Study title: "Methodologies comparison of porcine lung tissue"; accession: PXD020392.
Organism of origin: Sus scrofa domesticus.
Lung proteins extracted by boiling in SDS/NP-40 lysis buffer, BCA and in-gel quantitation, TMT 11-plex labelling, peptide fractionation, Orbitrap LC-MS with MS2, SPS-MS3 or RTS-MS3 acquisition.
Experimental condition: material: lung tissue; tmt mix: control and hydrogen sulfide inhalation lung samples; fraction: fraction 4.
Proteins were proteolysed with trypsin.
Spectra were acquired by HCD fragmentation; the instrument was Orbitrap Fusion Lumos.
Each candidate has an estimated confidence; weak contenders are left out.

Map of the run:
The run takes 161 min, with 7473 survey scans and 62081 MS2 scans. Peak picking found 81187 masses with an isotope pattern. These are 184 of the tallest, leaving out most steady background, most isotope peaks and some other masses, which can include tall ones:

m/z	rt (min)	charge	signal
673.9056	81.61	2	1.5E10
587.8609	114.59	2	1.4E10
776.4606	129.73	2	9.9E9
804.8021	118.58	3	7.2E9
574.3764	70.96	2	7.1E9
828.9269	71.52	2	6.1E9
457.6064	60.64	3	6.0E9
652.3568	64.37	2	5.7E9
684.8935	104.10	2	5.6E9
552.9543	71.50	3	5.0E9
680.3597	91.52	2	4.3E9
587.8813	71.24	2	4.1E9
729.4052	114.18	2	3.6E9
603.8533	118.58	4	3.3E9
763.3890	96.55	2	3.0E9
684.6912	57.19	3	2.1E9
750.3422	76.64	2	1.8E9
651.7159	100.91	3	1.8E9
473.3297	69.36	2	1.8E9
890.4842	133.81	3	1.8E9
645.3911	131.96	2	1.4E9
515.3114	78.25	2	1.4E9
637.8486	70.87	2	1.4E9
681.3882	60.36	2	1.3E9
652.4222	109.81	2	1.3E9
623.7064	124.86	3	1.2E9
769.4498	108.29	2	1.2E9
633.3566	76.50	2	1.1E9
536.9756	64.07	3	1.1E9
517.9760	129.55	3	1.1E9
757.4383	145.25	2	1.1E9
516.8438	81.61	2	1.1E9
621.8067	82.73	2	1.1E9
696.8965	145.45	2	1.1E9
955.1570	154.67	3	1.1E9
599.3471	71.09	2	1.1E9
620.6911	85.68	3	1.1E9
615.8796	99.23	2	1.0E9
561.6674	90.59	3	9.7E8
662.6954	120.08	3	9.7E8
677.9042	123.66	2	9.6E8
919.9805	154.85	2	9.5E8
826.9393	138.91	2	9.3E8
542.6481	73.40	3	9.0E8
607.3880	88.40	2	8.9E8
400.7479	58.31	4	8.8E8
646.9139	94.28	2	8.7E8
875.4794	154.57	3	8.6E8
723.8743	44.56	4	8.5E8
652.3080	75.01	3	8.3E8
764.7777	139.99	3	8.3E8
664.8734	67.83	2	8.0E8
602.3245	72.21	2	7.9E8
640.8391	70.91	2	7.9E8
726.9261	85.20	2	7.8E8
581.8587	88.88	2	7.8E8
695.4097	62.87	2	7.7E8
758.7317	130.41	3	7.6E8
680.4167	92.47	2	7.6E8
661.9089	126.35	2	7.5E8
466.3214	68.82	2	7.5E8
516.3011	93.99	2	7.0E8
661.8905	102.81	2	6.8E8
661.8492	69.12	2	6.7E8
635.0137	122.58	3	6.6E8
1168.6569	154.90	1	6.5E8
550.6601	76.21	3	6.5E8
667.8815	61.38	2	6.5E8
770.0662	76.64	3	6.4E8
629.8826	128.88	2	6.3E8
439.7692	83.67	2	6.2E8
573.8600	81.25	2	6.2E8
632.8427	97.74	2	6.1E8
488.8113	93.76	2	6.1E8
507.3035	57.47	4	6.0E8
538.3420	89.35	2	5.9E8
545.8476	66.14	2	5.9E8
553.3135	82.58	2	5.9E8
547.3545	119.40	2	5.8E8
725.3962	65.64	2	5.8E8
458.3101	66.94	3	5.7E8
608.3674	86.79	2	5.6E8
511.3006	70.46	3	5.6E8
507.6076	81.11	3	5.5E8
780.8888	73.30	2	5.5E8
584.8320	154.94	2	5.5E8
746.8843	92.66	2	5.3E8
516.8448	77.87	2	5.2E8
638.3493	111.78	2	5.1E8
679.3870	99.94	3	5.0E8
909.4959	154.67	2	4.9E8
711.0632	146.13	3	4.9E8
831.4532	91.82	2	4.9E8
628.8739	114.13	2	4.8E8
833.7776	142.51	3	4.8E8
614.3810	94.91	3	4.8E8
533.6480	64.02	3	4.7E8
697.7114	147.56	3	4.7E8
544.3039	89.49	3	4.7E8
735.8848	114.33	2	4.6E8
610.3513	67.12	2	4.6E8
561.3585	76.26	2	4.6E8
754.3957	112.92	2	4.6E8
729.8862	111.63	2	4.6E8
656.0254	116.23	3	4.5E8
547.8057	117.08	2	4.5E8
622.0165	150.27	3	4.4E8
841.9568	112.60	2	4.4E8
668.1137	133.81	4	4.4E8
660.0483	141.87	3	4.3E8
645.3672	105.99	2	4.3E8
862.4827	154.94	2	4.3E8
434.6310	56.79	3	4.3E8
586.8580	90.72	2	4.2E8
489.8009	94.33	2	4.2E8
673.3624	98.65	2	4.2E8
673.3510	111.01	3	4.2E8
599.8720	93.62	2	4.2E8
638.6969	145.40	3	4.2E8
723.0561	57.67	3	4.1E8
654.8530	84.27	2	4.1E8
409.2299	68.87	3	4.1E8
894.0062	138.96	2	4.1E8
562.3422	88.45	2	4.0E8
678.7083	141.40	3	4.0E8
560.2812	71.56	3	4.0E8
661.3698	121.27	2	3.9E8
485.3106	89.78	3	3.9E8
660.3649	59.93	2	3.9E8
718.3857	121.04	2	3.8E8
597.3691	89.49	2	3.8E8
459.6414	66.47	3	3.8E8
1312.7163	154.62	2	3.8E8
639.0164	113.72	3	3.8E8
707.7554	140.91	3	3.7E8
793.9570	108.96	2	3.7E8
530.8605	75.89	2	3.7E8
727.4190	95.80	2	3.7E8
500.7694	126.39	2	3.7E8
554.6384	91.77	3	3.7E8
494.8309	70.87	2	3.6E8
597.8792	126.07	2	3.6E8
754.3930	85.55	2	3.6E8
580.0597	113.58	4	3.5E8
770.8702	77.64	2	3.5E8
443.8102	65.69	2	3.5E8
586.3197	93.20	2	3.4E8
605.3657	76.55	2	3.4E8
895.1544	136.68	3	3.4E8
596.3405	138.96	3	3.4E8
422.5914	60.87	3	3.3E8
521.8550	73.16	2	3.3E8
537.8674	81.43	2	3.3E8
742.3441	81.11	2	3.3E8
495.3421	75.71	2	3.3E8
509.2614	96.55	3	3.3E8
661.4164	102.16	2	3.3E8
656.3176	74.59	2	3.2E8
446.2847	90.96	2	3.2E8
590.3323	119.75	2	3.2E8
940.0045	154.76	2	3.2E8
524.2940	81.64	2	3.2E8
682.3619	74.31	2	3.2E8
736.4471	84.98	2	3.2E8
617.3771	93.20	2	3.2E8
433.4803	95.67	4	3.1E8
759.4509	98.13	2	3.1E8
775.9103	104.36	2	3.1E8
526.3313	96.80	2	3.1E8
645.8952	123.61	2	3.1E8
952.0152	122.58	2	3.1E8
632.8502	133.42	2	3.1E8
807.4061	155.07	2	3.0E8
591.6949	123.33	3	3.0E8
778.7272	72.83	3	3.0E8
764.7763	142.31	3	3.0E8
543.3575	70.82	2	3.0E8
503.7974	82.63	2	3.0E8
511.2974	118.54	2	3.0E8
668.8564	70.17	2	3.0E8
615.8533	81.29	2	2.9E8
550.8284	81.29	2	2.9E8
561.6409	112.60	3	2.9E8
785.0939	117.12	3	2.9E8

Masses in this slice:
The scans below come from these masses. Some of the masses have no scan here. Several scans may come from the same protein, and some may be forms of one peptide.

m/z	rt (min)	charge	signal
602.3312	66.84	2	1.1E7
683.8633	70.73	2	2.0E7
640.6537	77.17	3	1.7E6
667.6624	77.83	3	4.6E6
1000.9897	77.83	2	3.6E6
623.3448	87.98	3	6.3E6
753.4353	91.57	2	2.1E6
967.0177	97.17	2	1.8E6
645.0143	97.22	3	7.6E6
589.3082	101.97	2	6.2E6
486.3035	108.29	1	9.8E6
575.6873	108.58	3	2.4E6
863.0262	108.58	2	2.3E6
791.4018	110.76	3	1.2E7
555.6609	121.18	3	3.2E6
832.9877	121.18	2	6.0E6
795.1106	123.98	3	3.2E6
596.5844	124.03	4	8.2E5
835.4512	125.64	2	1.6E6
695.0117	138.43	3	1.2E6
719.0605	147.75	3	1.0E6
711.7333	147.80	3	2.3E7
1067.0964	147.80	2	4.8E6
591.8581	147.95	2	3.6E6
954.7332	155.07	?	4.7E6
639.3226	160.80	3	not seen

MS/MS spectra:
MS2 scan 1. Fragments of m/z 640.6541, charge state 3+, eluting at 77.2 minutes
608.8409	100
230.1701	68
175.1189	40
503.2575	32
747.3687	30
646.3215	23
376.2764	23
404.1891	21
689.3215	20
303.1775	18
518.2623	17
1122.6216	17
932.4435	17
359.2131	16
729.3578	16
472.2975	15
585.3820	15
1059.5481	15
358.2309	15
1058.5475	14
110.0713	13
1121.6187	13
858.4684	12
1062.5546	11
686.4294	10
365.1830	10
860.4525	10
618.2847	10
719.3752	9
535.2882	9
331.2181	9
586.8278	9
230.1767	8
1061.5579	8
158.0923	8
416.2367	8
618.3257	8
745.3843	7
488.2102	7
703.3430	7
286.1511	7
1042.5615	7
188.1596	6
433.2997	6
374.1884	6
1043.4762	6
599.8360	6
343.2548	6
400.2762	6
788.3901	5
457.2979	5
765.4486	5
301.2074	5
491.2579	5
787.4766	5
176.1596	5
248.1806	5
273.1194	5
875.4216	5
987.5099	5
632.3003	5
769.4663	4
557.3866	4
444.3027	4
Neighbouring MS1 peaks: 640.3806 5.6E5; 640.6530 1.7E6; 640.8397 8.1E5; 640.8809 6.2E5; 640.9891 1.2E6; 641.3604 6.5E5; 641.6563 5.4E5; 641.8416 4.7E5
Best hit: (tmt)-QC(cam)QTLQGSVADAEQR, probability 99%
Matched peaks:
* 158.0923 = y1-NH3
* 175.1189 = y1
* 230.1701 = cleaved tag
* 273.1194 = internal QGS
* 286.1511 = y2-NH3
* 303.1775 = y2
* 358.2309 = b1
* 503.2575 = y4
* 518.2623 = b2
* 618.2847 = y5
* 618.3257 = a3
* 646.3215 = b3
* 689.3215 = y6
* 719.3752 = a4
* 729.3578 = b4-H2O
* 747.3687 = b4
* 788.3901 = y7
* 860.4525 = b5
* 875.4216 = y8
* 932.4435 = y9
* 1043.4762 = y10-NH3

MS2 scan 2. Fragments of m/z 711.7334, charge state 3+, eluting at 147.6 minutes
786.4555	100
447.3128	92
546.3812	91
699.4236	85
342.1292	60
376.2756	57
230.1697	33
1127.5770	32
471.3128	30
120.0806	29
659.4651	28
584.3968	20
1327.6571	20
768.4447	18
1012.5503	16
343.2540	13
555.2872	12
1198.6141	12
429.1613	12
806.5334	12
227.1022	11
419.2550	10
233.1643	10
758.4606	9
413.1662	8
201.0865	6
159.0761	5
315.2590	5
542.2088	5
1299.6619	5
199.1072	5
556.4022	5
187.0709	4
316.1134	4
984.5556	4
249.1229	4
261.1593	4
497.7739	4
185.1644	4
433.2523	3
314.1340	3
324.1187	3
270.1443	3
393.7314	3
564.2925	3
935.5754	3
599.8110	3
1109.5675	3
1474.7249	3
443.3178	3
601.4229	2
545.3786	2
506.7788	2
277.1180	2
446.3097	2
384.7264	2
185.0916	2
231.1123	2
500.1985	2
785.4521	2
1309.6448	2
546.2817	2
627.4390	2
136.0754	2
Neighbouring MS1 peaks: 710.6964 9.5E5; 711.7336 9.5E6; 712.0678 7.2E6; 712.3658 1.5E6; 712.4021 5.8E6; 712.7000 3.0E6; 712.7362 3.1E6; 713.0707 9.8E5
Best hit: (tmt)-LQLDSPEDAEFIVAK(tmt), probability 99%
Matched peaks:
* 120.0806 = F immonium
* 159.0761 = internal DA-CO
* 185.0916 = internal SP
* 187.0709 = internal DA
* 199.1072 = internal PE-CO
* 201.0865 = internal AE
* 227.1022 = internal PE
* 230.1697 = cleaved tag
* 233.1643 = internal FI-CO
* 249.1229 = internal EF-CO
* 261.1593 = internal FI
* 277.1180 = internal EF
* 314.1340 = internal SPE
* 315.2590 = a1
* 316.1134 = internal EDA
* 324.1187 = internal PED-H2O
* 342.1292 = internal PED
* 343.2540 = b1
* 376.2756 = y1
* 413.1662 = internal PEDA
* 429.1613 = internal DSPE
* 443.3178 = a2
* 447.3128 = y2
* 471.3128 = b2
* 542.2088 = internal PEDAE
* 546.3812 = y3
* 556.4022 = a3
* 584.3968 = b3
* 659.4651 = y4
* 699.4236 = b4
* 758.4606 = a5
* 768.4447 = b5-H2O
* 786.4555 = b5
* 806.5334 = y5
* 935.5754 = y6
* 984.5556 = a7
* 1012.5503 = b7
* 1109.5675 = b8-H2O
* 1127.5770 = b8
* 1198.6141 = b9
* 1299.6619 = a10
* 1309.6448 = b10-H2O
* 1327.6571 = b10
* 1474.7249 = b11

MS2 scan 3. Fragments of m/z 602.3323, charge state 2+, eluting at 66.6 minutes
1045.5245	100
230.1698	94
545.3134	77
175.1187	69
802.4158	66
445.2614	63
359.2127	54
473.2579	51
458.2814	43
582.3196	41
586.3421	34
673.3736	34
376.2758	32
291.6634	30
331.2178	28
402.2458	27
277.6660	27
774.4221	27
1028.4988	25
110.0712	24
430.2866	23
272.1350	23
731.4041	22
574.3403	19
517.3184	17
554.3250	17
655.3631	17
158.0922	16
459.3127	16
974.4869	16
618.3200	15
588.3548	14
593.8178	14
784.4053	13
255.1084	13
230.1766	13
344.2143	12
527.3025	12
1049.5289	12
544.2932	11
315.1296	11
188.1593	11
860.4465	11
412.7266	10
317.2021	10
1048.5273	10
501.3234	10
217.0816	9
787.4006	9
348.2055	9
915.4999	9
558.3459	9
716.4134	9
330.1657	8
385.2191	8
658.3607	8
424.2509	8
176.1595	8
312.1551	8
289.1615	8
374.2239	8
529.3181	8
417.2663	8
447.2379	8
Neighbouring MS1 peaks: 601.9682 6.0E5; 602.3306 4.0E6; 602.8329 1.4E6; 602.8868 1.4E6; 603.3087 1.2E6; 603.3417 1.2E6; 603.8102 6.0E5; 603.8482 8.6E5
Best hit: (tmt)-NEISELNR, probability 99%
Matched peaks:
* 158.0922 = y1-NH3
* 175.1187 = y1
* 230.1698 = cleaved tag
* 272.1350 = y2-NH3
* 289.1615 = y2
* 312.1551 = internal EIS-H2O
* 330.1657 = internal EIS
* 344.2143 = b1
* 385.2191 = y3-NH3
* 402.2458 = y3
* 445.2614 = a2
* 473.2579 = b2
* 558.3459 = a3
* 586.3421 = b3
* 593.8178 = precursor-NH3 2+
* 618.3200 = y5
* 655.3631 = b4-H2O
* 673.3736 = b4
* 731.4041 = y6
* 774.4221 = a5
* 784.4053 = b5-H2O
* 802.4158 = b5
* 860.4465 = y7
* 915.4999 = b6

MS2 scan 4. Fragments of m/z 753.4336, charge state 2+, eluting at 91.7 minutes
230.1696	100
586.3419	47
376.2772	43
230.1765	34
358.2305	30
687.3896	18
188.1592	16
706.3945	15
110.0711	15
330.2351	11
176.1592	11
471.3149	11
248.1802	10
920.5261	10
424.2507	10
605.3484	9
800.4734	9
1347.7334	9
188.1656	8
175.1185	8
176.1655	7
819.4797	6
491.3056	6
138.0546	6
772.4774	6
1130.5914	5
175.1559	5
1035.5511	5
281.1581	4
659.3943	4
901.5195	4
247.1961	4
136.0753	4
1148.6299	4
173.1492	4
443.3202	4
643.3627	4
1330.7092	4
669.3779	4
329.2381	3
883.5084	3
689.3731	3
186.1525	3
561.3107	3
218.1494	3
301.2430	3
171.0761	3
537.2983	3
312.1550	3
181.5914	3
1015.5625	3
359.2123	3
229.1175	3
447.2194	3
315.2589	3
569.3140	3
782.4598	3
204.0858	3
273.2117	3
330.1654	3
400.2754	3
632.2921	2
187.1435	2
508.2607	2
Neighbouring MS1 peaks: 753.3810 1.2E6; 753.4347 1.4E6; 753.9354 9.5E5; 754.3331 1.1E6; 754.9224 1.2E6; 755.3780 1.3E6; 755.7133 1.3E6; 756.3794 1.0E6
Best hit: (tmt)-QLDTLTNDK(tmt), probability 99%
Matched peaks:
* 229.1175 = internal LD
* 230.1696 = cleaved tag
* 312.1550 = internal LDT-H2O
* 330.1654 = internal LDT
* 330.2351 = a1
* 358.2305 = b1
* 376.2772 = y1
* 443.3202 = a2
* 471.3149 = b2
* 491.3056 = y2
* 569.3140 = b3-NH3
* 586.3419 = b3
* 605.3484 = y3
* 659.3943 = a4
* 669.3779 = b4-H2O
* 687.3896 = b4
* 689.3731 = y4-NH3
* 706.3945 = y4
* 772.4774 = a5
* 782.4598 = b5-H2O
* 800.4734 = b5
* 819.4797 = y5
* 883.5084 = b6-H2O
* 901.5195 = b6
* 920.5261 = y6
* 1015.5625 = b7
* 1035.5511 = y7
* 1130.5914 = b8
* 1148.6299 = y8

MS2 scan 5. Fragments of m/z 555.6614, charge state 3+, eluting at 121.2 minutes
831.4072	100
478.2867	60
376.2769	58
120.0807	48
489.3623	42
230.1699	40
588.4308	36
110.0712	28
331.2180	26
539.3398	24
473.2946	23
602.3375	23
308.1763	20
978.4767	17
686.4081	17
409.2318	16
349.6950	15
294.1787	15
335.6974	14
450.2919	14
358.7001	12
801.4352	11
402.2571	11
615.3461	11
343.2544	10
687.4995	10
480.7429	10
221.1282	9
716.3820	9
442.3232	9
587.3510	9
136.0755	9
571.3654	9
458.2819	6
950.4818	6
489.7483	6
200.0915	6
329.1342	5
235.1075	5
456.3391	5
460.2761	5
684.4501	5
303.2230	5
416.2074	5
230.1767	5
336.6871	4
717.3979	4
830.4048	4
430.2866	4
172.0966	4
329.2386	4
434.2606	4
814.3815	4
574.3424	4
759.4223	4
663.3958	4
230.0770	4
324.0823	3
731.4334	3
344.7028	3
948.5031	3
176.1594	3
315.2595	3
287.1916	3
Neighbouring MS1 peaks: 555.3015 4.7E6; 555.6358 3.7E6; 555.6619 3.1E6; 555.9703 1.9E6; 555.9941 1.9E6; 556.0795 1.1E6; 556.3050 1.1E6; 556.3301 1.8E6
Best hit: (tmt)-TAAENDFVVLK(tmt), probability 99%
Matched peaks:
* 120.0807 = F immonium
* 230.0770 = internal ND
* 230.1699 = cleaved tag
* 303.2230 = a1
* 331.2180 = b1
* 376.2769 = y1
* 402.2571 = b2
* 473.2946 = b3
* 489.3623 = y2
* 574.3424 = a4
* 588.4308 = y3
* 602.3375 = b4
* 687.4995 = y4
* 716.3820 = b5
* 814.3815 = b6-NH3
* 831.4072 = b6
* 950.4818 = a7
* 978.4767 = b7
Probably mixed in: (tmt)-TFHTFDFYK(tmt), charge 3, m/z 555.30; its peaks: b2 478.2867, y2 539.3398, b3 615.3461, y3 686.4081, y4 801.4352, y5 948.5031

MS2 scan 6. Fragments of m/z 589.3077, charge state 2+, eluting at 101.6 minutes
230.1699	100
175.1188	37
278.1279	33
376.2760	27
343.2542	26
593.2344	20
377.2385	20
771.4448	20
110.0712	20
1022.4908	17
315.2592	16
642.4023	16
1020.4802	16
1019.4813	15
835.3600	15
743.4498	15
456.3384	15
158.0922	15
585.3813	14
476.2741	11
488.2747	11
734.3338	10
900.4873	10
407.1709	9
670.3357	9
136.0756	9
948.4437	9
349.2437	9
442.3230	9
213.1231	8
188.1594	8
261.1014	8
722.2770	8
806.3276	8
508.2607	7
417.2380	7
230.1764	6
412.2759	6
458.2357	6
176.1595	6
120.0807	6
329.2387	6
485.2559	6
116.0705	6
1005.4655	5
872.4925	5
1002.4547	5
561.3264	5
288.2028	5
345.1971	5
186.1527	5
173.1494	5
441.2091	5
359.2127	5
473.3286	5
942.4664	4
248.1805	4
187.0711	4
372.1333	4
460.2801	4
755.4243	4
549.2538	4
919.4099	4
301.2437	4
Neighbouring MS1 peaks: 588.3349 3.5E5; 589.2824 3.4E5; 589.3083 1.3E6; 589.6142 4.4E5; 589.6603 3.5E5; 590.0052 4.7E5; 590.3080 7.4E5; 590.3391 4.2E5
Best hit: (tmt)-LLEGEECR, probability 99%
Matched peaks:
* 158.0922 = y1-NH3
* 175.1188 = y1
* 230.1699 = cleaved tag
* 261.1014 = y2-NH3
* 278.1279 = y2
* 315.2592 = a1
* 343.2542 = b1
* 407.1709 = y3
* 456.3384 = b2
* 585.3813 = b3
* 593.2344 = y5
* 642.4023 = b4
* 722.2770 = y6
* 743.4498 = a5
* 771.4448 = b5
* 835.3600 = y7
* 872.4925 = a6
* 900.4873 = b6

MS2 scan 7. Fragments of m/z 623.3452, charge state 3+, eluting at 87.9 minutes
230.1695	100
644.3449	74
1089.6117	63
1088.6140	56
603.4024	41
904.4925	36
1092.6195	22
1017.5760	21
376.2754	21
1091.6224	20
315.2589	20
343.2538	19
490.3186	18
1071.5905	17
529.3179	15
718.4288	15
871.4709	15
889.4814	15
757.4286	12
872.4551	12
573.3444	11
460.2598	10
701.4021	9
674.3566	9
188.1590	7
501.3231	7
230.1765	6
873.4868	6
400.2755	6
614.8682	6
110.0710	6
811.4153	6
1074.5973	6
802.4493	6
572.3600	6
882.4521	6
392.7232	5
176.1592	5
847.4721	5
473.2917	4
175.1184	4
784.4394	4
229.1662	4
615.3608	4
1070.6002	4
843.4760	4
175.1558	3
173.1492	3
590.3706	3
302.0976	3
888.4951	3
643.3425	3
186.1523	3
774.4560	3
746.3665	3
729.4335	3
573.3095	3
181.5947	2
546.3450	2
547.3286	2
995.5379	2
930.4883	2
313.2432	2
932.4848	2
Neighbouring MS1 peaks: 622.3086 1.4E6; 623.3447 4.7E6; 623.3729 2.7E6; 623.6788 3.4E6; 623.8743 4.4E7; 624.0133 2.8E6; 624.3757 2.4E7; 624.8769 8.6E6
Best hit: (tmt)-TELQTALAHTQQAAR, probability 90%
Matched peaks:
* 110.0710 = H immonium
* 175.1184 = y1
* 230.1695 = cleaved tag
* 460.2598 = b2
* 573.3095 = y5
* 573.3444 = b3
* 674.3566 = y6
* 701.4021 = b4
* 774.4560 = a5
* 784.4394 = b5-H2O
* 802.4493 = b5
* 811.4153 = y7
* 873.4868 = b6
* 882.4521 = y8
* 995.5379 = y9
Probably mixed in: (tmt)-LGEDLNK(tmt), charge 2, m/z 623.87; its peaks: y1 376.2754, b2 400.2755, y2 490.3186, b3 529.3179, y3 603.4024, b4 644.3449, y4 718.4288, b5 757.4286, y5 847.4721, b6 871.4709, y6 904.4925

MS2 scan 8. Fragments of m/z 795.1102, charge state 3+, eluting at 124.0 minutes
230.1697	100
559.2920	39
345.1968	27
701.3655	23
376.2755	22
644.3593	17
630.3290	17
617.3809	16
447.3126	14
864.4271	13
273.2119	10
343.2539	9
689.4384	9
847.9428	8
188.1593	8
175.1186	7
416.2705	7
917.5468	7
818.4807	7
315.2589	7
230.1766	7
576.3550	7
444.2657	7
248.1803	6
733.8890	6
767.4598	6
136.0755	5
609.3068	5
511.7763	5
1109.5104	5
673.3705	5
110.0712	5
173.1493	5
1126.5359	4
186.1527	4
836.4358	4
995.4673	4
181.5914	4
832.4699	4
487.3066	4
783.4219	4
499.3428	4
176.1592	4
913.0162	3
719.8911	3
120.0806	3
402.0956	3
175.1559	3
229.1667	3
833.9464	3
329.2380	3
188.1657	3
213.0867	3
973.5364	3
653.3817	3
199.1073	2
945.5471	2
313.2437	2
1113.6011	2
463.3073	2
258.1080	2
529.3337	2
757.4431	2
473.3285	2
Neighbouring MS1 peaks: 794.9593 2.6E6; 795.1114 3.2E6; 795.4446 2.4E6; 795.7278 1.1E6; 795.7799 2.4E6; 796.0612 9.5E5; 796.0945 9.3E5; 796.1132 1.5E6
Best hit: (tmt)-DVDAAYMNK(tmt)VELEAK(tmt), probability 99%
Matched peaks:
* 136.0755 = Y immonium
* 230.1697 = cleaved tag
* 258.1080 = internal DAA
* 345.1968 = b1
* 376.2755 = y1
* 416.2705 = a2
* 444.2657 = b2
* 447.3126 = y2
* 559.2920 = b3
* 576.3550 = y3
* 630.3290 = b4
* 673.3705 = a5
* 689.4384 = y4
* 701.3655 = b5
* 733.8890 = b9 2+
* 783.4219 = b10 2+
* 818.4807 = y5
* 836.4358 = a6
* 847.9428 = b11 2+
* 864.4271 = b6
* 913.0162 = y12 2+
* 917.5468 = y6
* 995.4673 = b7
* 1109.5104 = b8
Probably mixed in: (tmt)-IWDISQPGSK(tmt), charge 2, m/z 794.96; its peaks: y2 463.3073, b2 529.3337, y4 617.3809, b3 644.3593, b4 757.4431, y6 832.4699

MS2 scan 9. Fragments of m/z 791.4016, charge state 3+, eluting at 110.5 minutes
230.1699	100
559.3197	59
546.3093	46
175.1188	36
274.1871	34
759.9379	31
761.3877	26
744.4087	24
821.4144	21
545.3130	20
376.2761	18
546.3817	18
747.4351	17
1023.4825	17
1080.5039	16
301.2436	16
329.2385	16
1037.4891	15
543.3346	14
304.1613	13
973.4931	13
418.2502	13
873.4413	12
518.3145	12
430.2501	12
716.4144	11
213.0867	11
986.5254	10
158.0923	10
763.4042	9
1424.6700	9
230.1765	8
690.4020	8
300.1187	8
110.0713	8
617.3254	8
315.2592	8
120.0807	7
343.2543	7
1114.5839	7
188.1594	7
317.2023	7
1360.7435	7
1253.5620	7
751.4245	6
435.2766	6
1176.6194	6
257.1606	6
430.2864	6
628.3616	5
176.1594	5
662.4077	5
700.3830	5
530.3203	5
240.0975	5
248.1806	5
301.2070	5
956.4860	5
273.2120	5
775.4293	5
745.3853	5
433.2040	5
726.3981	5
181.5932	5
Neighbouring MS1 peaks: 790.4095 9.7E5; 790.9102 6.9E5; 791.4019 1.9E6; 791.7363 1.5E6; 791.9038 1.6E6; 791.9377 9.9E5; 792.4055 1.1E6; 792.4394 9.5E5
Best hit: (tmt)-STQPTPDSSQQLQQALEER, probability 99%
Matched peaks:
* 158.0923 = y1-NH3
* 175.1188 = y1
* 230.1699 = cleaved tag
* 300.1187 = internal PDS
* 304.1613 = y2
* 317.2023 = b1
* 418.2502 = b2
* 433.2040 = y3
* 518.3145 = a3
* 546.3093 = b3
* 617.3254 = y5
* 716.4144 = a5
* 726.3981 = b5-H2O
* 744.4087 = b5
* 745.3853 = y6
* 873.4413 = y7
* 956.4860 = b7
* 986.5254 = y8
* 1114.5839 = y9

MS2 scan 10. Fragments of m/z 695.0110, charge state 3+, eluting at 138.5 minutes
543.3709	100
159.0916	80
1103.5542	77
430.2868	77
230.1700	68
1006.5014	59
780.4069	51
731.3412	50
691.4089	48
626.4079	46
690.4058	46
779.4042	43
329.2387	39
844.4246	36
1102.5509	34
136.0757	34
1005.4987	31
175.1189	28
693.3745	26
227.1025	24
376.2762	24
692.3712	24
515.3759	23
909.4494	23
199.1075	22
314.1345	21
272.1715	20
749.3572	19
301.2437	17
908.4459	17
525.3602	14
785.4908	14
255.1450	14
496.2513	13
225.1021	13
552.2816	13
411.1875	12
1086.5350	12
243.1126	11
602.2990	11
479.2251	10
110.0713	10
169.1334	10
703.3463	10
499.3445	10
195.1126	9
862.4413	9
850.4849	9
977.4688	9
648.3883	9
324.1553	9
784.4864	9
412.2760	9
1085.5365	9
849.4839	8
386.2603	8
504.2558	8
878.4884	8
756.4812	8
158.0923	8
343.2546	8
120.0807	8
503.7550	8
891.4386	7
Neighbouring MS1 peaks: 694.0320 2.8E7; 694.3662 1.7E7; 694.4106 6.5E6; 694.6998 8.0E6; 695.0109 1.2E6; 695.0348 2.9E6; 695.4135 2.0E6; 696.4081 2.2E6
Best hit: (tmt)-GDEAELYVDIGAYGEPR, probability 99%
Matched peaks:
* 136.0757 = Y immonium
* 158.0923 = y1-NH3
* 175.1189 = y1
* 230.1700 = cleaved tag
* 255.1450 = y2-NH3
* 272.1715 = y2
* 602.2990 = b4
* 703.3463 = a5
* 731.3412 = b5
* 749.3572 = y7
* 844.4246 = b6
* 862.4413 = y8
* 977.4688 = y9
Probably mixed in: (tmt)-VTIM(ox)WTPPESPVTGYR, charge 3, m/z 693.70; its peaks: b2 430.2868, y4 496.2513, b3 543.3709, b4 690.4058, y6 692.3712, y7 779.4042, y8 908.4459, y9 1005.4987, y10 1102.5509

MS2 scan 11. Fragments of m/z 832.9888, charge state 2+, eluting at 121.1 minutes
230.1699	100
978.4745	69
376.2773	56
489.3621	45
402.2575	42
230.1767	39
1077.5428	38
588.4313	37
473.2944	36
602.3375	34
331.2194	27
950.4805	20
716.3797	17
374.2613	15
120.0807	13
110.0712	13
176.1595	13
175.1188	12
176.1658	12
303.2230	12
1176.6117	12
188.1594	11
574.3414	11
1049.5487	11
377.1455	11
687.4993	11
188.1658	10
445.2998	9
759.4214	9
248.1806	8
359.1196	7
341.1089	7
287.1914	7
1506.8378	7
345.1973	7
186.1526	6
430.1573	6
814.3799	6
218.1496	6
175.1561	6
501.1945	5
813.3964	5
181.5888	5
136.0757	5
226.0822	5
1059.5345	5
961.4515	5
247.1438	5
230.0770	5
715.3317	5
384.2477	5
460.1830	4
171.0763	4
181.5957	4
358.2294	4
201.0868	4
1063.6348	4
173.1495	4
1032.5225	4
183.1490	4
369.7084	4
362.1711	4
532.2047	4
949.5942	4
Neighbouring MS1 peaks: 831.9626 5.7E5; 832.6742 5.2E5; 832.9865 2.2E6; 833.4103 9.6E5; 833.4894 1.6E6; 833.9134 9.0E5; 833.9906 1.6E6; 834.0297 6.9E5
Same neutral mass as scan 5, in a different charge state and at about the same time. The peaks in common include scan 5's b3, b4, b5, b7, y1, y2, y3 and y4.
Best hit: (tmt)-TAAENDFVVLK(tmt), probability 99%
Matched peaks:
* 120.0807 = F immonium
* 201.0868 = internal AE
* 230.0770 = internal ND
* 230.1699 = cleaved tag
* 247.1438 = internal FV
* 303.2230 = a1
* 331.2194 = b1
* 341.1089 = internal END-H2O
* 359.1196 = internal END
* 362.1711 = internal DFV
* 374.2613 = a2
* 376.2773 = y1
* 377.1455 = internal NDF
* 384.2477 = b2-H2O
* 402.2575 = b2
* 430.1573 = internal AEND
* 445.2998 = a3
* 473.2944 = b3
* 489.3621 = y2
* 574.3414 = a4
* 588.4313 = y3
* 602.3375 = b4
* 687.4993 = y4
* 716.3797 = b5
* 813.3964 = b6-H2O
* 814.3799 = b6-NH3
* 949.5942 = y6
* 950.4805 = a7
* 961.4515 = b7-NH3
* 978.4745 = b7
* 1049.5487 = a8
* 1059.5345 = b8-H2O
* 1063.6348 = y7
* 1077.5428 = b8
* 1176.6117 = b9

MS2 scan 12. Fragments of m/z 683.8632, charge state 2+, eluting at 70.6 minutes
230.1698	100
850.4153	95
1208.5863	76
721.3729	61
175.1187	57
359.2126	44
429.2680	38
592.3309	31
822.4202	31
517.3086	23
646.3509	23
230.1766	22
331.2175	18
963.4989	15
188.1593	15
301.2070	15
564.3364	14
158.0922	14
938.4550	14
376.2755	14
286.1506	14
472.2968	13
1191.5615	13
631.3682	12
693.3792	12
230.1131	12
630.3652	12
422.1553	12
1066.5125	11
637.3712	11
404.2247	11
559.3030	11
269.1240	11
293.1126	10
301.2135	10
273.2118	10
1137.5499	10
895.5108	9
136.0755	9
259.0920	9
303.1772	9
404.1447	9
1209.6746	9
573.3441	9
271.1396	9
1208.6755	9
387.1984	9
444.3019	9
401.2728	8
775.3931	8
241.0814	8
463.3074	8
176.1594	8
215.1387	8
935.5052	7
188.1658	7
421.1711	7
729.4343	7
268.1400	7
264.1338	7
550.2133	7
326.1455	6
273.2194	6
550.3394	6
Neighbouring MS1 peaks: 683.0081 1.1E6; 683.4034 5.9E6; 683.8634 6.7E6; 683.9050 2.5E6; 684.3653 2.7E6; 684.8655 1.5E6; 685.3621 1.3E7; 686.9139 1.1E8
Best hit: (tmt)-AQYEEITQR, probability 99%
Matched peaks:
* 136.0755 = Y immonium
* 158.0922 = y1-NH3
* 175.1187 = y1
* 215.1387 = internal IT
* 230.1131 = internal TQ
* 230.1698 = cleaved tag
* 241.0814 = internal EE-H2O
* 259.0920 = internal EE
* 273.2118 = a1
* 286.1506 = y2-NH3
* 293.1126 = internal YE
* 301.2070 = b1
* 303.1772 = y2
* 387.1984 = y3-NH3
* 401.2728 = a2
* 404.1447 = internal YEE-H2O
* 404.2247 = y3
* 421.1711 = internal QYE
* 422.1553 = internal YEE
* 429.2680 = b2
* 517.3086 = y4
* 550.2133 = internal QYEE
* 564.3364 = a3
* 592.3309 = b3
* 646.3509 = y5
* 693.3792 = a4
* 721.3729 = b4
* 775.3931 = y6
* 822.4202 = a5
* 850.4153 = b5
* 935.5052 = a6
* 938.4550 = y7
* 963.4989 = b6
* 1066.5125 = y8
Probably mixed in: (tmt)-EITGVSSSK(tmt), charge 2, m/z 683.40; its peaks: y1 376.2755, y2 463.3074, b2 472.2968, y3 550.3394, b3 573.3441, b4 630.3652, y4 637.3712, b5 729.4343

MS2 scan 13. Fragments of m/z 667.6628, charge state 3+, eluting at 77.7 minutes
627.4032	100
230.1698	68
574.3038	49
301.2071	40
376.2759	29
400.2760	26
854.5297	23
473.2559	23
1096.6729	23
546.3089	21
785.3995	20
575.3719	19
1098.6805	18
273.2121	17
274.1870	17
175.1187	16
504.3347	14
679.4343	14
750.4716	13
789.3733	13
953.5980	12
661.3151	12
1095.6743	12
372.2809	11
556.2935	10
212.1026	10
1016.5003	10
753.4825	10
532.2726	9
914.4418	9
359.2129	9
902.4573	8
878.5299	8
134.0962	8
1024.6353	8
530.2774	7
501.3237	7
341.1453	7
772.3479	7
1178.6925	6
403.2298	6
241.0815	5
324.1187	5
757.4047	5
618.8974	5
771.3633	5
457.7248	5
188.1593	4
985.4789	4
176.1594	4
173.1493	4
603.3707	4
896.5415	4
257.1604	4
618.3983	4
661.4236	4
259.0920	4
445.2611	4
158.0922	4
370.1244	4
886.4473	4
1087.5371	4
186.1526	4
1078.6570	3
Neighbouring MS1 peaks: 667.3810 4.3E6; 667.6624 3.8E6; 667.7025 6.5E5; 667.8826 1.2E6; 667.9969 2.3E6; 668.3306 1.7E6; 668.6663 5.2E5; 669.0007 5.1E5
Best hit: (tmt)-ENTPNEANLQEEEVR, probability 99%
Matched peaks:
* 158.0922 = y1-NH3
* 175.1187 = y1
* 230.1698 = cleaved tag
* 257.1604 = y2-NH3
* 274.1870 = y2
* 341.1453 = internal PNE
* 359.2129 = b1
* 403.2298 = y3
* 445.2611 = a2
* 473.2559 = b2
* 532.2726 = y4
* 546.3089 = a3
* 556.2935 = b3-H2O
* 574.3038 = b3
* 661.3151 = y5
* 757.4047 = a5
* 771.3633 = y6-H2O
* 772.3479 = y6-NH3
* 785.3995 = b5
* 789.3733 = y6
* 886.4473 = a6
* 902.4573 = y7
* 914.4418 = b6
* 985.4789 = b7
* 1016.5003 = y8
* 1087.5371 = y9

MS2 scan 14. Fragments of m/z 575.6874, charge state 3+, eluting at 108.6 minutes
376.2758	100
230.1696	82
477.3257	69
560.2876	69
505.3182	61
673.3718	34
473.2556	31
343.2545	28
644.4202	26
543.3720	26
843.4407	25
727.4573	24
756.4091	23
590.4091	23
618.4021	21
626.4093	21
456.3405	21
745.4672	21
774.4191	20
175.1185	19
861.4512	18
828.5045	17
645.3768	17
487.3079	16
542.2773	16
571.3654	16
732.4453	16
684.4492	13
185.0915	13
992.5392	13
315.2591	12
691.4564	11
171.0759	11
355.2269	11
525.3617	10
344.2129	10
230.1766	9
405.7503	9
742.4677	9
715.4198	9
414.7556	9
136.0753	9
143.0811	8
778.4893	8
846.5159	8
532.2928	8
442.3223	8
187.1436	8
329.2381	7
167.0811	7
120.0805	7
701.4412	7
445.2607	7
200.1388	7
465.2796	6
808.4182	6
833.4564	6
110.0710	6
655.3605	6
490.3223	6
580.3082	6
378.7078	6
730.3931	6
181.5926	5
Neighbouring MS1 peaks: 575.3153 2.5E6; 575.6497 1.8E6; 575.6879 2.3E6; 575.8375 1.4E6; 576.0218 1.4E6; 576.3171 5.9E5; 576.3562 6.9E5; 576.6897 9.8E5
Best hit: (tmt)-IISTTTTSTLTK(tmt), probability 99%
Matched peaks:
* 230.1696 = cleaved tag
* 315.2591 = a1
* 343.2545 = b1
* 376.2758 = y1
* 456.3405 = b2
* 477.3257 = y2
* 525.3617 = b3-H2O
* 543.3720 = b3
* 590.4091 = y3
* 626.4093 = b4-H2O
* 644.4202 = b4
* 691.4564 = y4
* 727.4573 = b5-H2O
* 745.4672 = b5
* 778.4893 = y5
* 828.5045 = b6-H2O
* 846.5159 = b6
Probably mixed in: (tmt)-NESLTSMNLEK(tmt), charge 3, m/z 575.32; its peaks: b2 473.2556, y2 505.3182, b3 560.2876, y3 618.4021, b4 673.3718, y4 732.4453, b5 774.4191, b6 861.4512

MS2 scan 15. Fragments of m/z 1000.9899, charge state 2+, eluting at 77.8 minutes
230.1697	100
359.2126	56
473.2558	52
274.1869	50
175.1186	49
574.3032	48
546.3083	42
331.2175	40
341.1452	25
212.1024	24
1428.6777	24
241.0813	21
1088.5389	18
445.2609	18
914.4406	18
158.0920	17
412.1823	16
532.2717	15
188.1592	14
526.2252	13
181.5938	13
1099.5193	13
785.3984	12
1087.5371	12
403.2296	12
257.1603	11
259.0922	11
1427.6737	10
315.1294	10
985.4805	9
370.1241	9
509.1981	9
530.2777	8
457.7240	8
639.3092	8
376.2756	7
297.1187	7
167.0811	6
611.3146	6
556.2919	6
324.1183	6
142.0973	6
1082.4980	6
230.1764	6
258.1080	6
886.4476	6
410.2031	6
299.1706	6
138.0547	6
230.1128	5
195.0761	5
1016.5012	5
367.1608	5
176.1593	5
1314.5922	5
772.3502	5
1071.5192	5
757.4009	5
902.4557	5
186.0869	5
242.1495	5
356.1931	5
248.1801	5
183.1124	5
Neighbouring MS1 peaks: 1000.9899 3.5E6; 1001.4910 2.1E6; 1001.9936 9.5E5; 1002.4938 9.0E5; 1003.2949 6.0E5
Same neutral mass as scan 13, in a different charge state and at about the same time. Recurring here: scan 13's b7, y1, y2, y3, y4, y7, y8 and y9.
Best hit: (tmt)-ENTPNEANLQEEEVR, probability 99%
Matched peaks:
* 158.0920 = y1-NH3
* 175.1186 = y1
* 186.0869 = internal AN
* 212.1024 = internal PN
* 230.1128 = internal QE-CO
* 230.1697 = cleaved tag
* 241.0813 = internal EE-H2O
* 242.1495 = internal LQ
* 257.1603 = y2-NH3
* 258.1080 = internal QE
* 259.0922 = internal EE
* 274.1869 = y2
* 297.1187 = internal NEA-H2O
* 299.1706 = internal ANL
* 315.1294 = internal NEA
* 331.2175 = a1
* 341.1452 = internal PNE
* 356.1931 = internal NLQ
* 359.2126 = b1
* 403.2296 = y3
* 412.1823 = internal PNEA
* 445.2609 = a2
* 473.2558 = b2
* 526.2252 = internal PNEAN
* 532.2717 = y4
* 546.3083 = a3
* 556.2919 = b3-H2O
* 574.3032 = b3
* 639.3092 = internal PNEANL
* 757.4009 = a5
* 772.3502 = y6-NH3
* 785.3984 = b5
* 886.4476 = a6
* 902.4557 = y7
* 914.4406 = b6
* 985.4805 = b7
* 1016.5012 = y8
* 1071.5192 = a8
* 1082.4980 = b8-NH3
* 1087.5371 = y9
* 1099.5193 = b8
* 1427.6737 = y12

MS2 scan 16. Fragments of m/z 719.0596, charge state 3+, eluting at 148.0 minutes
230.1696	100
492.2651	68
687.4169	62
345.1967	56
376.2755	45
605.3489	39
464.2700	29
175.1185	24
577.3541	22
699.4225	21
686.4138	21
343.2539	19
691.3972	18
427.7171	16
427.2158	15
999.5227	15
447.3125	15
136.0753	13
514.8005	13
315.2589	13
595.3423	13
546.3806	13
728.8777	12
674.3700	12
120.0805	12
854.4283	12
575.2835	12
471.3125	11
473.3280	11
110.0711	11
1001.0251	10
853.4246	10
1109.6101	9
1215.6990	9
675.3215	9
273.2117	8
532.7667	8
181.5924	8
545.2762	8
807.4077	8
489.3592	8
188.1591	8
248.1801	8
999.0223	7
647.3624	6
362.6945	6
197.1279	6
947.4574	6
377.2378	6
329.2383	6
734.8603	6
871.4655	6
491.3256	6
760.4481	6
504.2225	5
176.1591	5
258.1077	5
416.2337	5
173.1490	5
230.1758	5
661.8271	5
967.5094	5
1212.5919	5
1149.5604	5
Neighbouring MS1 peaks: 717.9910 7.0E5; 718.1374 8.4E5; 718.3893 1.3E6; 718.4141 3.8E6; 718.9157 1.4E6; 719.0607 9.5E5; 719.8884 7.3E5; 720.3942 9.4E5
Compared with scan 2, the neutral mass is about 21.98 Da heavier. The peaks in common include that scan's b1, b2, b4, y1, y2 and y3. Shifted by that mass: scan 2's b8 to 1149.5604.
Best hit: (tmt)-LQLDSPEDAEFIVAK(tmt) plus a sodium ion in place of a proton (+21.982 Da), site not determined, probability 90%
Matched peaks:
* 120.0805 = F immonium
* 230.1696 = cleaved tag
* 315.2589 = a1
* 343.2539 = b1
* 376.2755 = y1
* 447.3125 = y2
* 471.3125 = b2
* 546.3806 = y3
* 699.4225 = b4
* 728.8777 = y11 2+
* 1149.5604 = b8

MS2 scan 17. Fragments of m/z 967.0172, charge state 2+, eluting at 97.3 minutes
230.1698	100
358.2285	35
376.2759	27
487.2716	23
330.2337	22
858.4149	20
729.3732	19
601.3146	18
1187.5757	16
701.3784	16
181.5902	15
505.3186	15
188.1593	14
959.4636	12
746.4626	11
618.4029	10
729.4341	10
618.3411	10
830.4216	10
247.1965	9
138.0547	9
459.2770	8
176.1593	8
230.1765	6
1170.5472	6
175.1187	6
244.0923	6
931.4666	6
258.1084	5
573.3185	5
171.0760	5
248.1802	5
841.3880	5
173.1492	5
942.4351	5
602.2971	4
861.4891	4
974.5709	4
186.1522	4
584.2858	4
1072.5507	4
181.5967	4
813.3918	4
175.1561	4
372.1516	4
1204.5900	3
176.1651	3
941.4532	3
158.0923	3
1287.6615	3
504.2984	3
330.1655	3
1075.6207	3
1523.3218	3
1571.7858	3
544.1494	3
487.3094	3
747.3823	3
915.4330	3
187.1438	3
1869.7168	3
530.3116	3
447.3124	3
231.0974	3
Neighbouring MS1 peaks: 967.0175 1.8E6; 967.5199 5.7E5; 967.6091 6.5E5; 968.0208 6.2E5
Best hit: (tmt)-QENQETLDQLEK(tmt), probability 99%
Matched peaks:
* 230.1698 = cleaved tag
* 231.0974 = internal ET
* 244.0923 = internal EN
* 258.1084 = internal QE
* 330.1655 = internal TLD
* 330.2337 = a1
* 358.2285 = b1
* 372.1516 = internal ENQ
* 376.2759 = y1
* 459.2770 = a2
* 487.2716 = b2
* 487.3094 = y2-H2O
* 505.3186 = y2
* 573.3185 = a3
* 584.2858 = b3-NH3
* 601.3146 = b3
* 618.4029 = y3
* 701.3784 = a4
* 729.3732 = b4
* 729.4341 = y4-NH3
* 746.4626 = y4
* 830.4216 = a5
* 841.3880 = b5-NH3
* 858.4149 = b5
* 861.4891 = y5
* 931.4666 = a6
* 941.4532 = b6-H2O
* 942.4351 = b6-NH3
* 959.4636 = b6
* 974.5709 = y6
* 1072.5507 = b7
* 1075.6207 = y7
* 1170.5472 = b8-NH3
* 1187.5757 = b8

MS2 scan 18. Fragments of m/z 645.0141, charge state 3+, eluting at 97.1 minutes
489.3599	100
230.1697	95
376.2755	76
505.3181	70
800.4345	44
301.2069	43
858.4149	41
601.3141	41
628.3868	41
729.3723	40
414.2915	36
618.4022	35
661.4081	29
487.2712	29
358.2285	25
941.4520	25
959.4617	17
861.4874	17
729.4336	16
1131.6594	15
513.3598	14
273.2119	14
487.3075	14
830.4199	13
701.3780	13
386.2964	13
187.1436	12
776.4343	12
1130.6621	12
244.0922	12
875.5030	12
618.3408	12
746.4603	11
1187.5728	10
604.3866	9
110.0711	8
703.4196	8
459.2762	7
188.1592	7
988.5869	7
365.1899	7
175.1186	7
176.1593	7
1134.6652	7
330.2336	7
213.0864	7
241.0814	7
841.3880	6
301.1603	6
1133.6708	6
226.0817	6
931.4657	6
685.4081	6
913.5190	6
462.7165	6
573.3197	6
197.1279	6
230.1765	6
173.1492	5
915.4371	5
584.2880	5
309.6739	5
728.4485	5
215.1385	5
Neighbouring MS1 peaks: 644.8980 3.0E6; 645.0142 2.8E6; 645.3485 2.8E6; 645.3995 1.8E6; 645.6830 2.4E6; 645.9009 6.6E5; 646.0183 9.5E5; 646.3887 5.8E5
Same neutral mass as scan 17, in a different charge state and at about the same time. The peaks in common include that scan's b5, b6, b8, y1, y2, y3, y4 and y5.
Best hit: (tmt)-QENQETLDQLEK(tmt), probability 99%
Matched peaks:
* 187.1436 = internal TL-CO
* 197.1279 = internal TL-H2O
* 215.1385 = internal TL
* 226.0817 = internal EN-H2O
* 230.1697 = cleaved tag
* 244.0922 = internal EN
* 330.2336 = a1
* 358.2285 = b1
* 376.2755 = y1
* 459.2762 = a2
* 487.2712 = b2
* 487.3075 = y2-H2O
* 505.3181 = y2
* 573.3197 = a3
* 584.2880 = b3-NH3
* 601.3141 = b3
* 618.4022 = y3
* 701.3780 = a4
* 728.4485 = y4-H2O
* 729.3723 = b4
* 729.4336 = y4-NH3
* 746.4603 = y4
* 830.4199 = a5
* 841.3880 = b5-NH3
* 858.4149 = b5
* 861.4874 = y5
* 931.4657 = a6
* 941.4520 = b6-H2O
* 959.4617 = b6
* 1187.5728 = b8

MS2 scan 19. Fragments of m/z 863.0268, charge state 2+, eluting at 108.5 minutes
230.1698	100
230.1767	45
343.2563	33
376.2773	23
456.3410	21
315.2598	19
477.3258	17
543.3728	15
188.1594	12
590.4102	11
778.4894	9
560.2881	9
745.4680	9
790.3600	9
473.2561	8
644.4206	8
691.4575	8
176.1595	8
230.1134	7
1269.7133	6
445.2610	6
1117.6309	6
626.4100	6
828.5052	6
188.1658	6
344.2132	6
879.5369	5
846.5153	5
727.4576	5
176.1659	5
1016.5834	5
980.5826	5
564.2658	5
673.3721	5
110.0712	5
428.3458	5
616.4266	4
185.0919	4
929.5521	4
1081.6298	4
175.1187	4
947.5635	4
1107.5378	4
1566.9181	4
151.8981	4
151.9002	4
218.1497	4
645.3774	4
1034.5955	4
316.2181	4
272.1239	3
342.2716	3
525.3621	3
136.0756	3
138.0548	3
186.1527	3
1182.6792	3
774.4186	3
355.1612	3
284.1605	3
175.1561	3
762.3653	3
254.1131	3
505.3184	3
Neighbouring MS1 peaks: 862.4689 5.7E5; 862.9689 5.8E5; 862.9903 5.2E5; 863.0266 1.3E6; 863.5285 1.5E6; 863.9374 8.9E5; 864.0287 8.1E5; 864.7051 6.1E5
Same neutral mass as scan 14, in a different charge state and at about the same time. The peaks in common include that scan's b4, b5, b6, y1, y2, y3, y4 and y5.
Best hit: (tmt)-IISTTTTSTLTK(tmt), probability 99%
Matched peaks:
* 230.1698 = cleaved tag
* 315.2598 = a1
* 343.2563 = b1
* 376.2773 = y1
* 428.3458 = a2
* 456.3410 = b2
* 477.3258 = y2
* 525.3621 = b3-H2O
* 543.3728 = b3
* 590.4102 = y3
* 616.4266 = a4
* 626.4100 = b4-H2O
* 644.4206 = b4
* 691.4575 = y4
* 727.4576 = b5-H2O
* 745.4680 = b5
* 778.4894 = y5
* 828.5052 = b6-H2O
* 846.5153 = b6
* 879.5369 = y6
* 929.5521 = b7-H2O
* 947.5635 = b7
* 980.5826 = y7
* 1016.5834 = b8-H2O
* 1034.5955 = b8
* 1081.6298 = y8
* 1117.6309 = b9-H2O
* 1182.6792 = y9
* 1269.7133 = y10

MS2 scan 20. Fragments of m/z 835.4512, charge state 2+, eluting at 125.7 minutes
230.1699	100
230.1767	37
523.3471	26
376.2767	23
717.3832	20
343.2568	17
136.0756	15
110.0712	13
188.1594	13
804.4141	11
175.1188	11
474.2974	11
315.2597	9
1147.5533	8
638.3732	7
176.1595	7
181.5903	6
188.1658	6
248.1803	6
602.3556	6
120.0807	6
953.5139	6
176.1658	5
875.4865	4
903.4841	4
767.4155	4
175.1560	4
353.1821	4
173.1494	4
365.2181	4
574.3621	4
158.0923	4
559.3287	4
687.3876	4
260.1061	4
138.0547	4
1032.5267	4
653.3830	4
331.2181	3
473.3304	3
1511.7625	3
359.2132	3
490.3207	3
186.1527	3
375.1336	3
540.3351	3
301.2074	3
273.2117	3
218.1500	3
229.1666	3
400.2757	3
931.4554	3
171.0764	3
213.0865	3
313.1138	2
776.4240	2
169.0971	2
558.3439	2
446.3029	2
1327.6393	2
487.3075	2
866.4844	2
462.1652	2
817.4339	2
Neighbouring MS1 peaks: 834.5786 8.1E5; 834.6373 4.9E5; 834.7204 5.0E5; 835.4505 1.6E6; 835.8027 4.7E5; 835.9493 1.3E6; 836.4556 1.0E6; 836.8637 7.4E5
Best hit: (tmt)-IMQDSVEDFK(tmt), probability 99%
Matched peaks:
* 120.0807 = F immonium
* 230.1699 = cleaved tag
* 315.2597 = a1
* 343.2568 = b1
* 375.1336 = internal MQD
* 376.2767 = y1
* 446.3029 = a2
* 462.1652 = internal MQDS
* 474.2974 = b2
* 523.3471 = y2
* 574.3621 = a3
* 602.3556 = b3
* 638.3732 = y3
* 717.3832 = b4
* 767.4155 = y4
* 776.4240 = a5
* 804.4141 = b5
* 866.4844 = y5
* 875.4865 = a6
* 903.4841 = b6
* 953.5139 = y6
* 1032.5267 = b7
* 1147.5533 = b8
* 1327.6393 = y9

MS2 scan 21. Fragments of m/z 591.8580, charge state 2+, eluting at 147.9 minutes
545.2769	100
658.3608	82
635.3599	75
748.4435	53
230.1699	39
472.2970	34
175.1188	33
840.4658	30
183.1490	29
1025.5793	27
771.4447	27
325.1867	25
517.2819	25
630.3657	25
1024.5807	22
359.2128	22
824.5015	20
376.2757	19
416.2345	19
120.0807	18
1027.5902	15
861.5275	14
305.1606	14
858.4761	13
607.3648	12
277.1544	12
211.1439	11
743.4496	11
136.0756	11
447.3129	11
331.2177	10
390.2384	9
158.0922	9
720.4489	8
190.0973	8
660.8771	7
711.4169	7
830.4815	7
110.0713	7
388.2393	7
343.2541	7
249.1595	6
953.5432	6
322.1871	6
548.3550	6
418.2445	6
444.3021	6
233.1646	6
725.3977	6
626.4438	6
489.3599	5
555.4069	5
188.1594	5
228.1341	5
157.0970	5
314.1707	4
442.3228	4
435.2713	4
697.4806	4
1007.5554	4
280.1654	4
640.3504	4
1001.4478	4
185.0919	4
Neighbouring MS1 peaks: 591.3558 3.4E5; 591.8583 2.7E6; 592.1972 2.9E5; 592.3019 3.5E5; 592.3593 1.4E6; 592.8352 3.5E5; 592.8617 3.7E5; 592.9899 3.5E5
Best hit: (tmt)-ELYLLFR, probability 99%
Matched peaks:
* 120.0807 = F immonium
* 136.0756 = Y immonium
* 158.0922 = y1-NH3
* 175.1188 = y1
* 230.1699 = cleaved tag
* 305.1606 = y2-NH3
* 322.1871 = y2
* 331.2177 = a1
* 359.2128 = b1
* 390.2384 = internal LYL
* 418.2445 = y3-NH3
* 435.2713 = y3
* 444.3021 = a2
* 472.2970 = b2
* 548.3550 = y4
* 607.3648 = a3
* 635.3599 = b3
* 711.4169 = y5
* 720.4489 = a4
* 748.4435 = b4
* 824.5015 = y6
* 861.5275 = b5

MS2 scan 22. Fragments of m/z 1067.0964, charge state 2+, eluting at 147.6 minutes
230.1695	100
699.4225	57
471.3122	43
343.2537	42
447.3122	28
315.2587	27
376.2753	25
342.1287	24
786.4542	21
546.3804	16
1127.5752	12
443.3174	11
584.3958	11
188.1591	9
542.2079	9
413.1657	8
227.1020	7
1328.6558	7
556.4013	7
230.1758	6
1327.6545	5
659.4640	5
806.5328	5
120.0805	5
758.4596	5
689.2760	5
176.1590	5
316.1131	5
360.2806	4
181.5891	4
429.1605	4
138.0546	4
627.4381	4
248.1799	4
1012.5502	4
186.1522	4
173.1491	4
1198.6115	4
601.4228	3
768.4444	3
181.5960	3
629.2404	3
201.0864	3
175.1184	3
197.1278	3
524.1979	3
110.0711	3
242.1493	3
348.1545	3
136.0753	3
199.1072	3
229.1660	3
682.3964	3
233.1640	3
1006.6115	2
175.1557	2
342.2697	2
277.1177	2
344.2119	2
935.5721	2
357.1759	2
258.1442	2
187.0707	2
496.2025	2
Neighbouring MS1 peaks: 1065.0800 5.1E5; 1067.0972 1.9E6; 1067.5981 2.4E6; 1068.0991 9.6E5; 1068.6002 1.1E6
Same neutral mass as scan 2, in a different charge state and at about the same time. Recurring here: that scan's b9, b10, y1, y2, y3, y4, y5 and y6.
Best hit: (tmt)-LQLDSPEDAEFIVAK(tmt), probability 99%
Matched peaks:
* 120.0805 = F immonium
* 187.0707 = internal DA
* 199.1072 = internal PE-CO
* 201.0864 = internal AE
* 227.1020 = internal PE
* 230.1695 = cleaved tag
* 242.1493 = internal QL
* 277.1177 = internal EF
* 315.2587 = a1
* 316.1131 = internal EDA
* 342.1287 = internal PED
* 343.2537 = b1
* 348.1545 = internal AEF
* 357.1759 = internal QLD
* 376.2753 = y1
* 413.1657 = internal PEDA
* 429.1605 = internal DSPE
* 443.3174 = a2
* 447.3122 = y2
* 471.3122 = b2
* 542.2079 = internal PEDAE
* 546.3804 = y3
* 556.4013 = a3
* 584.3958 = b3
* 659.4640 = y4
* 682.3964 = b4-NH3
* 689.2760 = internal PEDAEF
* 699.4225 = b4
* 758.4596 = a5
* 768.4444 = b5-H2O
* 786.4542 = b5
* 806.5328 = y5
* 935.5721 = y6
* 1006.6115 = y7
* 1012.5502 = b7
* 1127.5752 = b8
* 1198.6115 = b9
* 1327.6545 = b10
* 1328.6558 = b10 13C

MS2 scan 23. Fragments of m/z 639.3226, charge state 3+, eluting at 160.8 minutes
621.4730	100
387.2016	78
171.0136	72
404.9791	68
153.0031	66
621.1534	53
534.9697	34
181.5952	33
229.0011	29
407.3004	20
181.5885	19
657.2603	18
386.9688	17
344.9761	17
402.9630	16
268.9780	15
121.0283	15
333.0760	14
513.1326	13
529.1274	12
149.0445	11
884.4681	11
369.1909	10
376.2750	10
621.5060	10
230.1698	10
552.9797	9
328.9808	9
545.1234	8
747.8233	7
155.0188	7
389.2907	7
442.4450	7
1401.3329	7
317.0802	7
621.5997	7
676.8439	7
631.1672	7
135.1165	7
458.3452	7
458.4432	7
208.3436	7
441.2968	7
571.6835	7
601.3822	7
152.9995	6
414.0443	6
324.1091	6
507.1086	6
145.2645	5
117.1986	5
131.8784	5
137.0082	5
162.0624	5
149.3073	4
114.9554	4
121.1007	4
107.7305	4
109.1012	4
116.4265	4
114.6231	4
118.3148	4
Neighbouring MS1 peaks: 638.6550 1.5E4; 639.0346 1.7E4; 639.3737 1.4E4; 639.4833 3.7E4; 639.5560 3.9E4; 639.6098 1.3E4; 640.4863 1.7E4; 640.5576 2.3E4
Best hit: no peptide assigned

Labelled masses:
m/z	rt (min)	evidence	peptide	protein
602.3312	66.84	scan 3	(tmt)-NEISELNR	KRT4 (or a close relative)
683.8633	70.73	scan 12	(tmt)-AQYEEITQR	KRT4 (or a close relative)
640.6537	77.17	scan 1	(tmt)-QC(cam)QTLQGSVADAEQR	KRT4 (or a close relative)
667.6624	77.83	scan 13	(tmt)-ENTPNEANLQEEEVR	RNA-binding protein with multiple splicing isoform X3 (A0A480HZ78)
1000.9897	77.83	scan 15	(tmt)-ENTPNEANLQEEEVR	RNA-binding protein with multiple splicing isoform X3 (A0A480HZ78)
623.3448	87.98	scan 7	(tmt)-TELQTALAHTQQAAR	Golgin subfamily A conserved domain-containing protein (A0A8D2A4B4)
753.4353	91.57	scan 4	(tmt)-QLDTLTNDK(tmt)	KRT4 (or a close relative)
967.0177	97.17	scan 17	(tmt)-QENQETLDQLEK(tmt)	Golgin subfamily A conserved domain-containing protein (A0A8D2A4B4)
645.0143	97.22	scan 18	(tmt)-QENQETLDQLEK(tmt)	Golgin subfamily A conserved domain-containing protein (A0A8D2A4B4)
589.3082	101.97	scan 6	(tmt)-LLEGEECR	KRT4 (or a close relative)
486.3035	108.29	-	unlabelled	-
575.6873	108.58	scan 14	(tmt)-IISTTTTSTLTK(tmt)	KRT4 (or a close relative)
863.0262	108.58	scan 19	(tmt)-IISTTTTSTLTK(tmt)	KRT4 (or a close relative)
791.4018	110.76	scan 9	(tmt)-STQPTPDSSQQLQQALEER	Golgin subfamily A conserved domain-containing protein (A0A8D2A4B4)
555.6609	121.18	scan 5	(tmt)-TAAENDFVVLK(tmt)	KRT4 (or a close relative)
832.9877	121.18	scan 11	(tmt)-TAAENDFVVLK(tmt)	KRT4 (or a close relative)
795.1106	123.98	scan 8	(tmt)-DVDAAYMNK(tmt)VELEAK(tmt)	KRT4 (or a close relative)
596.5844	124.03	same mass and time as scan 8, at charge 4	(tmt)-DVDAAYMNK(tmt)VELEAK(tmt)	KRT4 (or a close relative)
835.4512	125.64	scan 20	(tmt)-IMQDSVEDFK(tmt)	KRT4 (or a close relative)
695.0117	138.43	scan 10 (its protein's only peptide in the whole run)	(tmt)-GDEAELYVDIGAYGEPR	Delta(24)-sterol reductase (A0A8D0XZE4) (rests on one peptide)
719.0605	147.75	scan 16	(tmt)-LQLDSPEDAEFIVAK(tmt) + a sodium ion in place of a proton (+21.982 Da) (site open)	PSMD3
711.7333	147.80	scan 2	(tmt)-LQLDSPEDAEFIVAK(tmt)	PSMD3
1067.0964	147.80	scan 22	(tmt)-LQLDSPEDAEFIVAK(tmt)	PSMD3
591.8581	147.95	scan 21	(tmt)-ELYLLFR	RNA-binding protein with multiple splicing isoform X3 (A0A480HZ78)
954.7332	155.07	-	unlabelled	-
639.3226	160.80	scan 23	unlabelled	-

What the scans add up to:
- Scans 1, 3, 4, 5, 6, 8, 11, 12, 14, 19 and 20: 9 peptides of Keratin 8 (KRT4, A0A8D1ZQ85). These scans cover residues 207-215, 224-233, 244-254, 256-270, 322-330, 362-369, 384-398, 451-458 and 520-531 of its 535 residues.
- Scans 7, 9, 17 and 18: 3 peptides of Golgin subfamily A conserved domain-containing protein (A0A8D2A4B4). These scans cover residues 219-230, 265-279 and 387-405 of its 1042 residues.
- Scans 13, 15 and 21: 2 peptides of RNA-binding protein with multiple splicing isoform X3 (A0A480HZ78). These scans cover residues 10-24 and 39-45 of its 248 residues.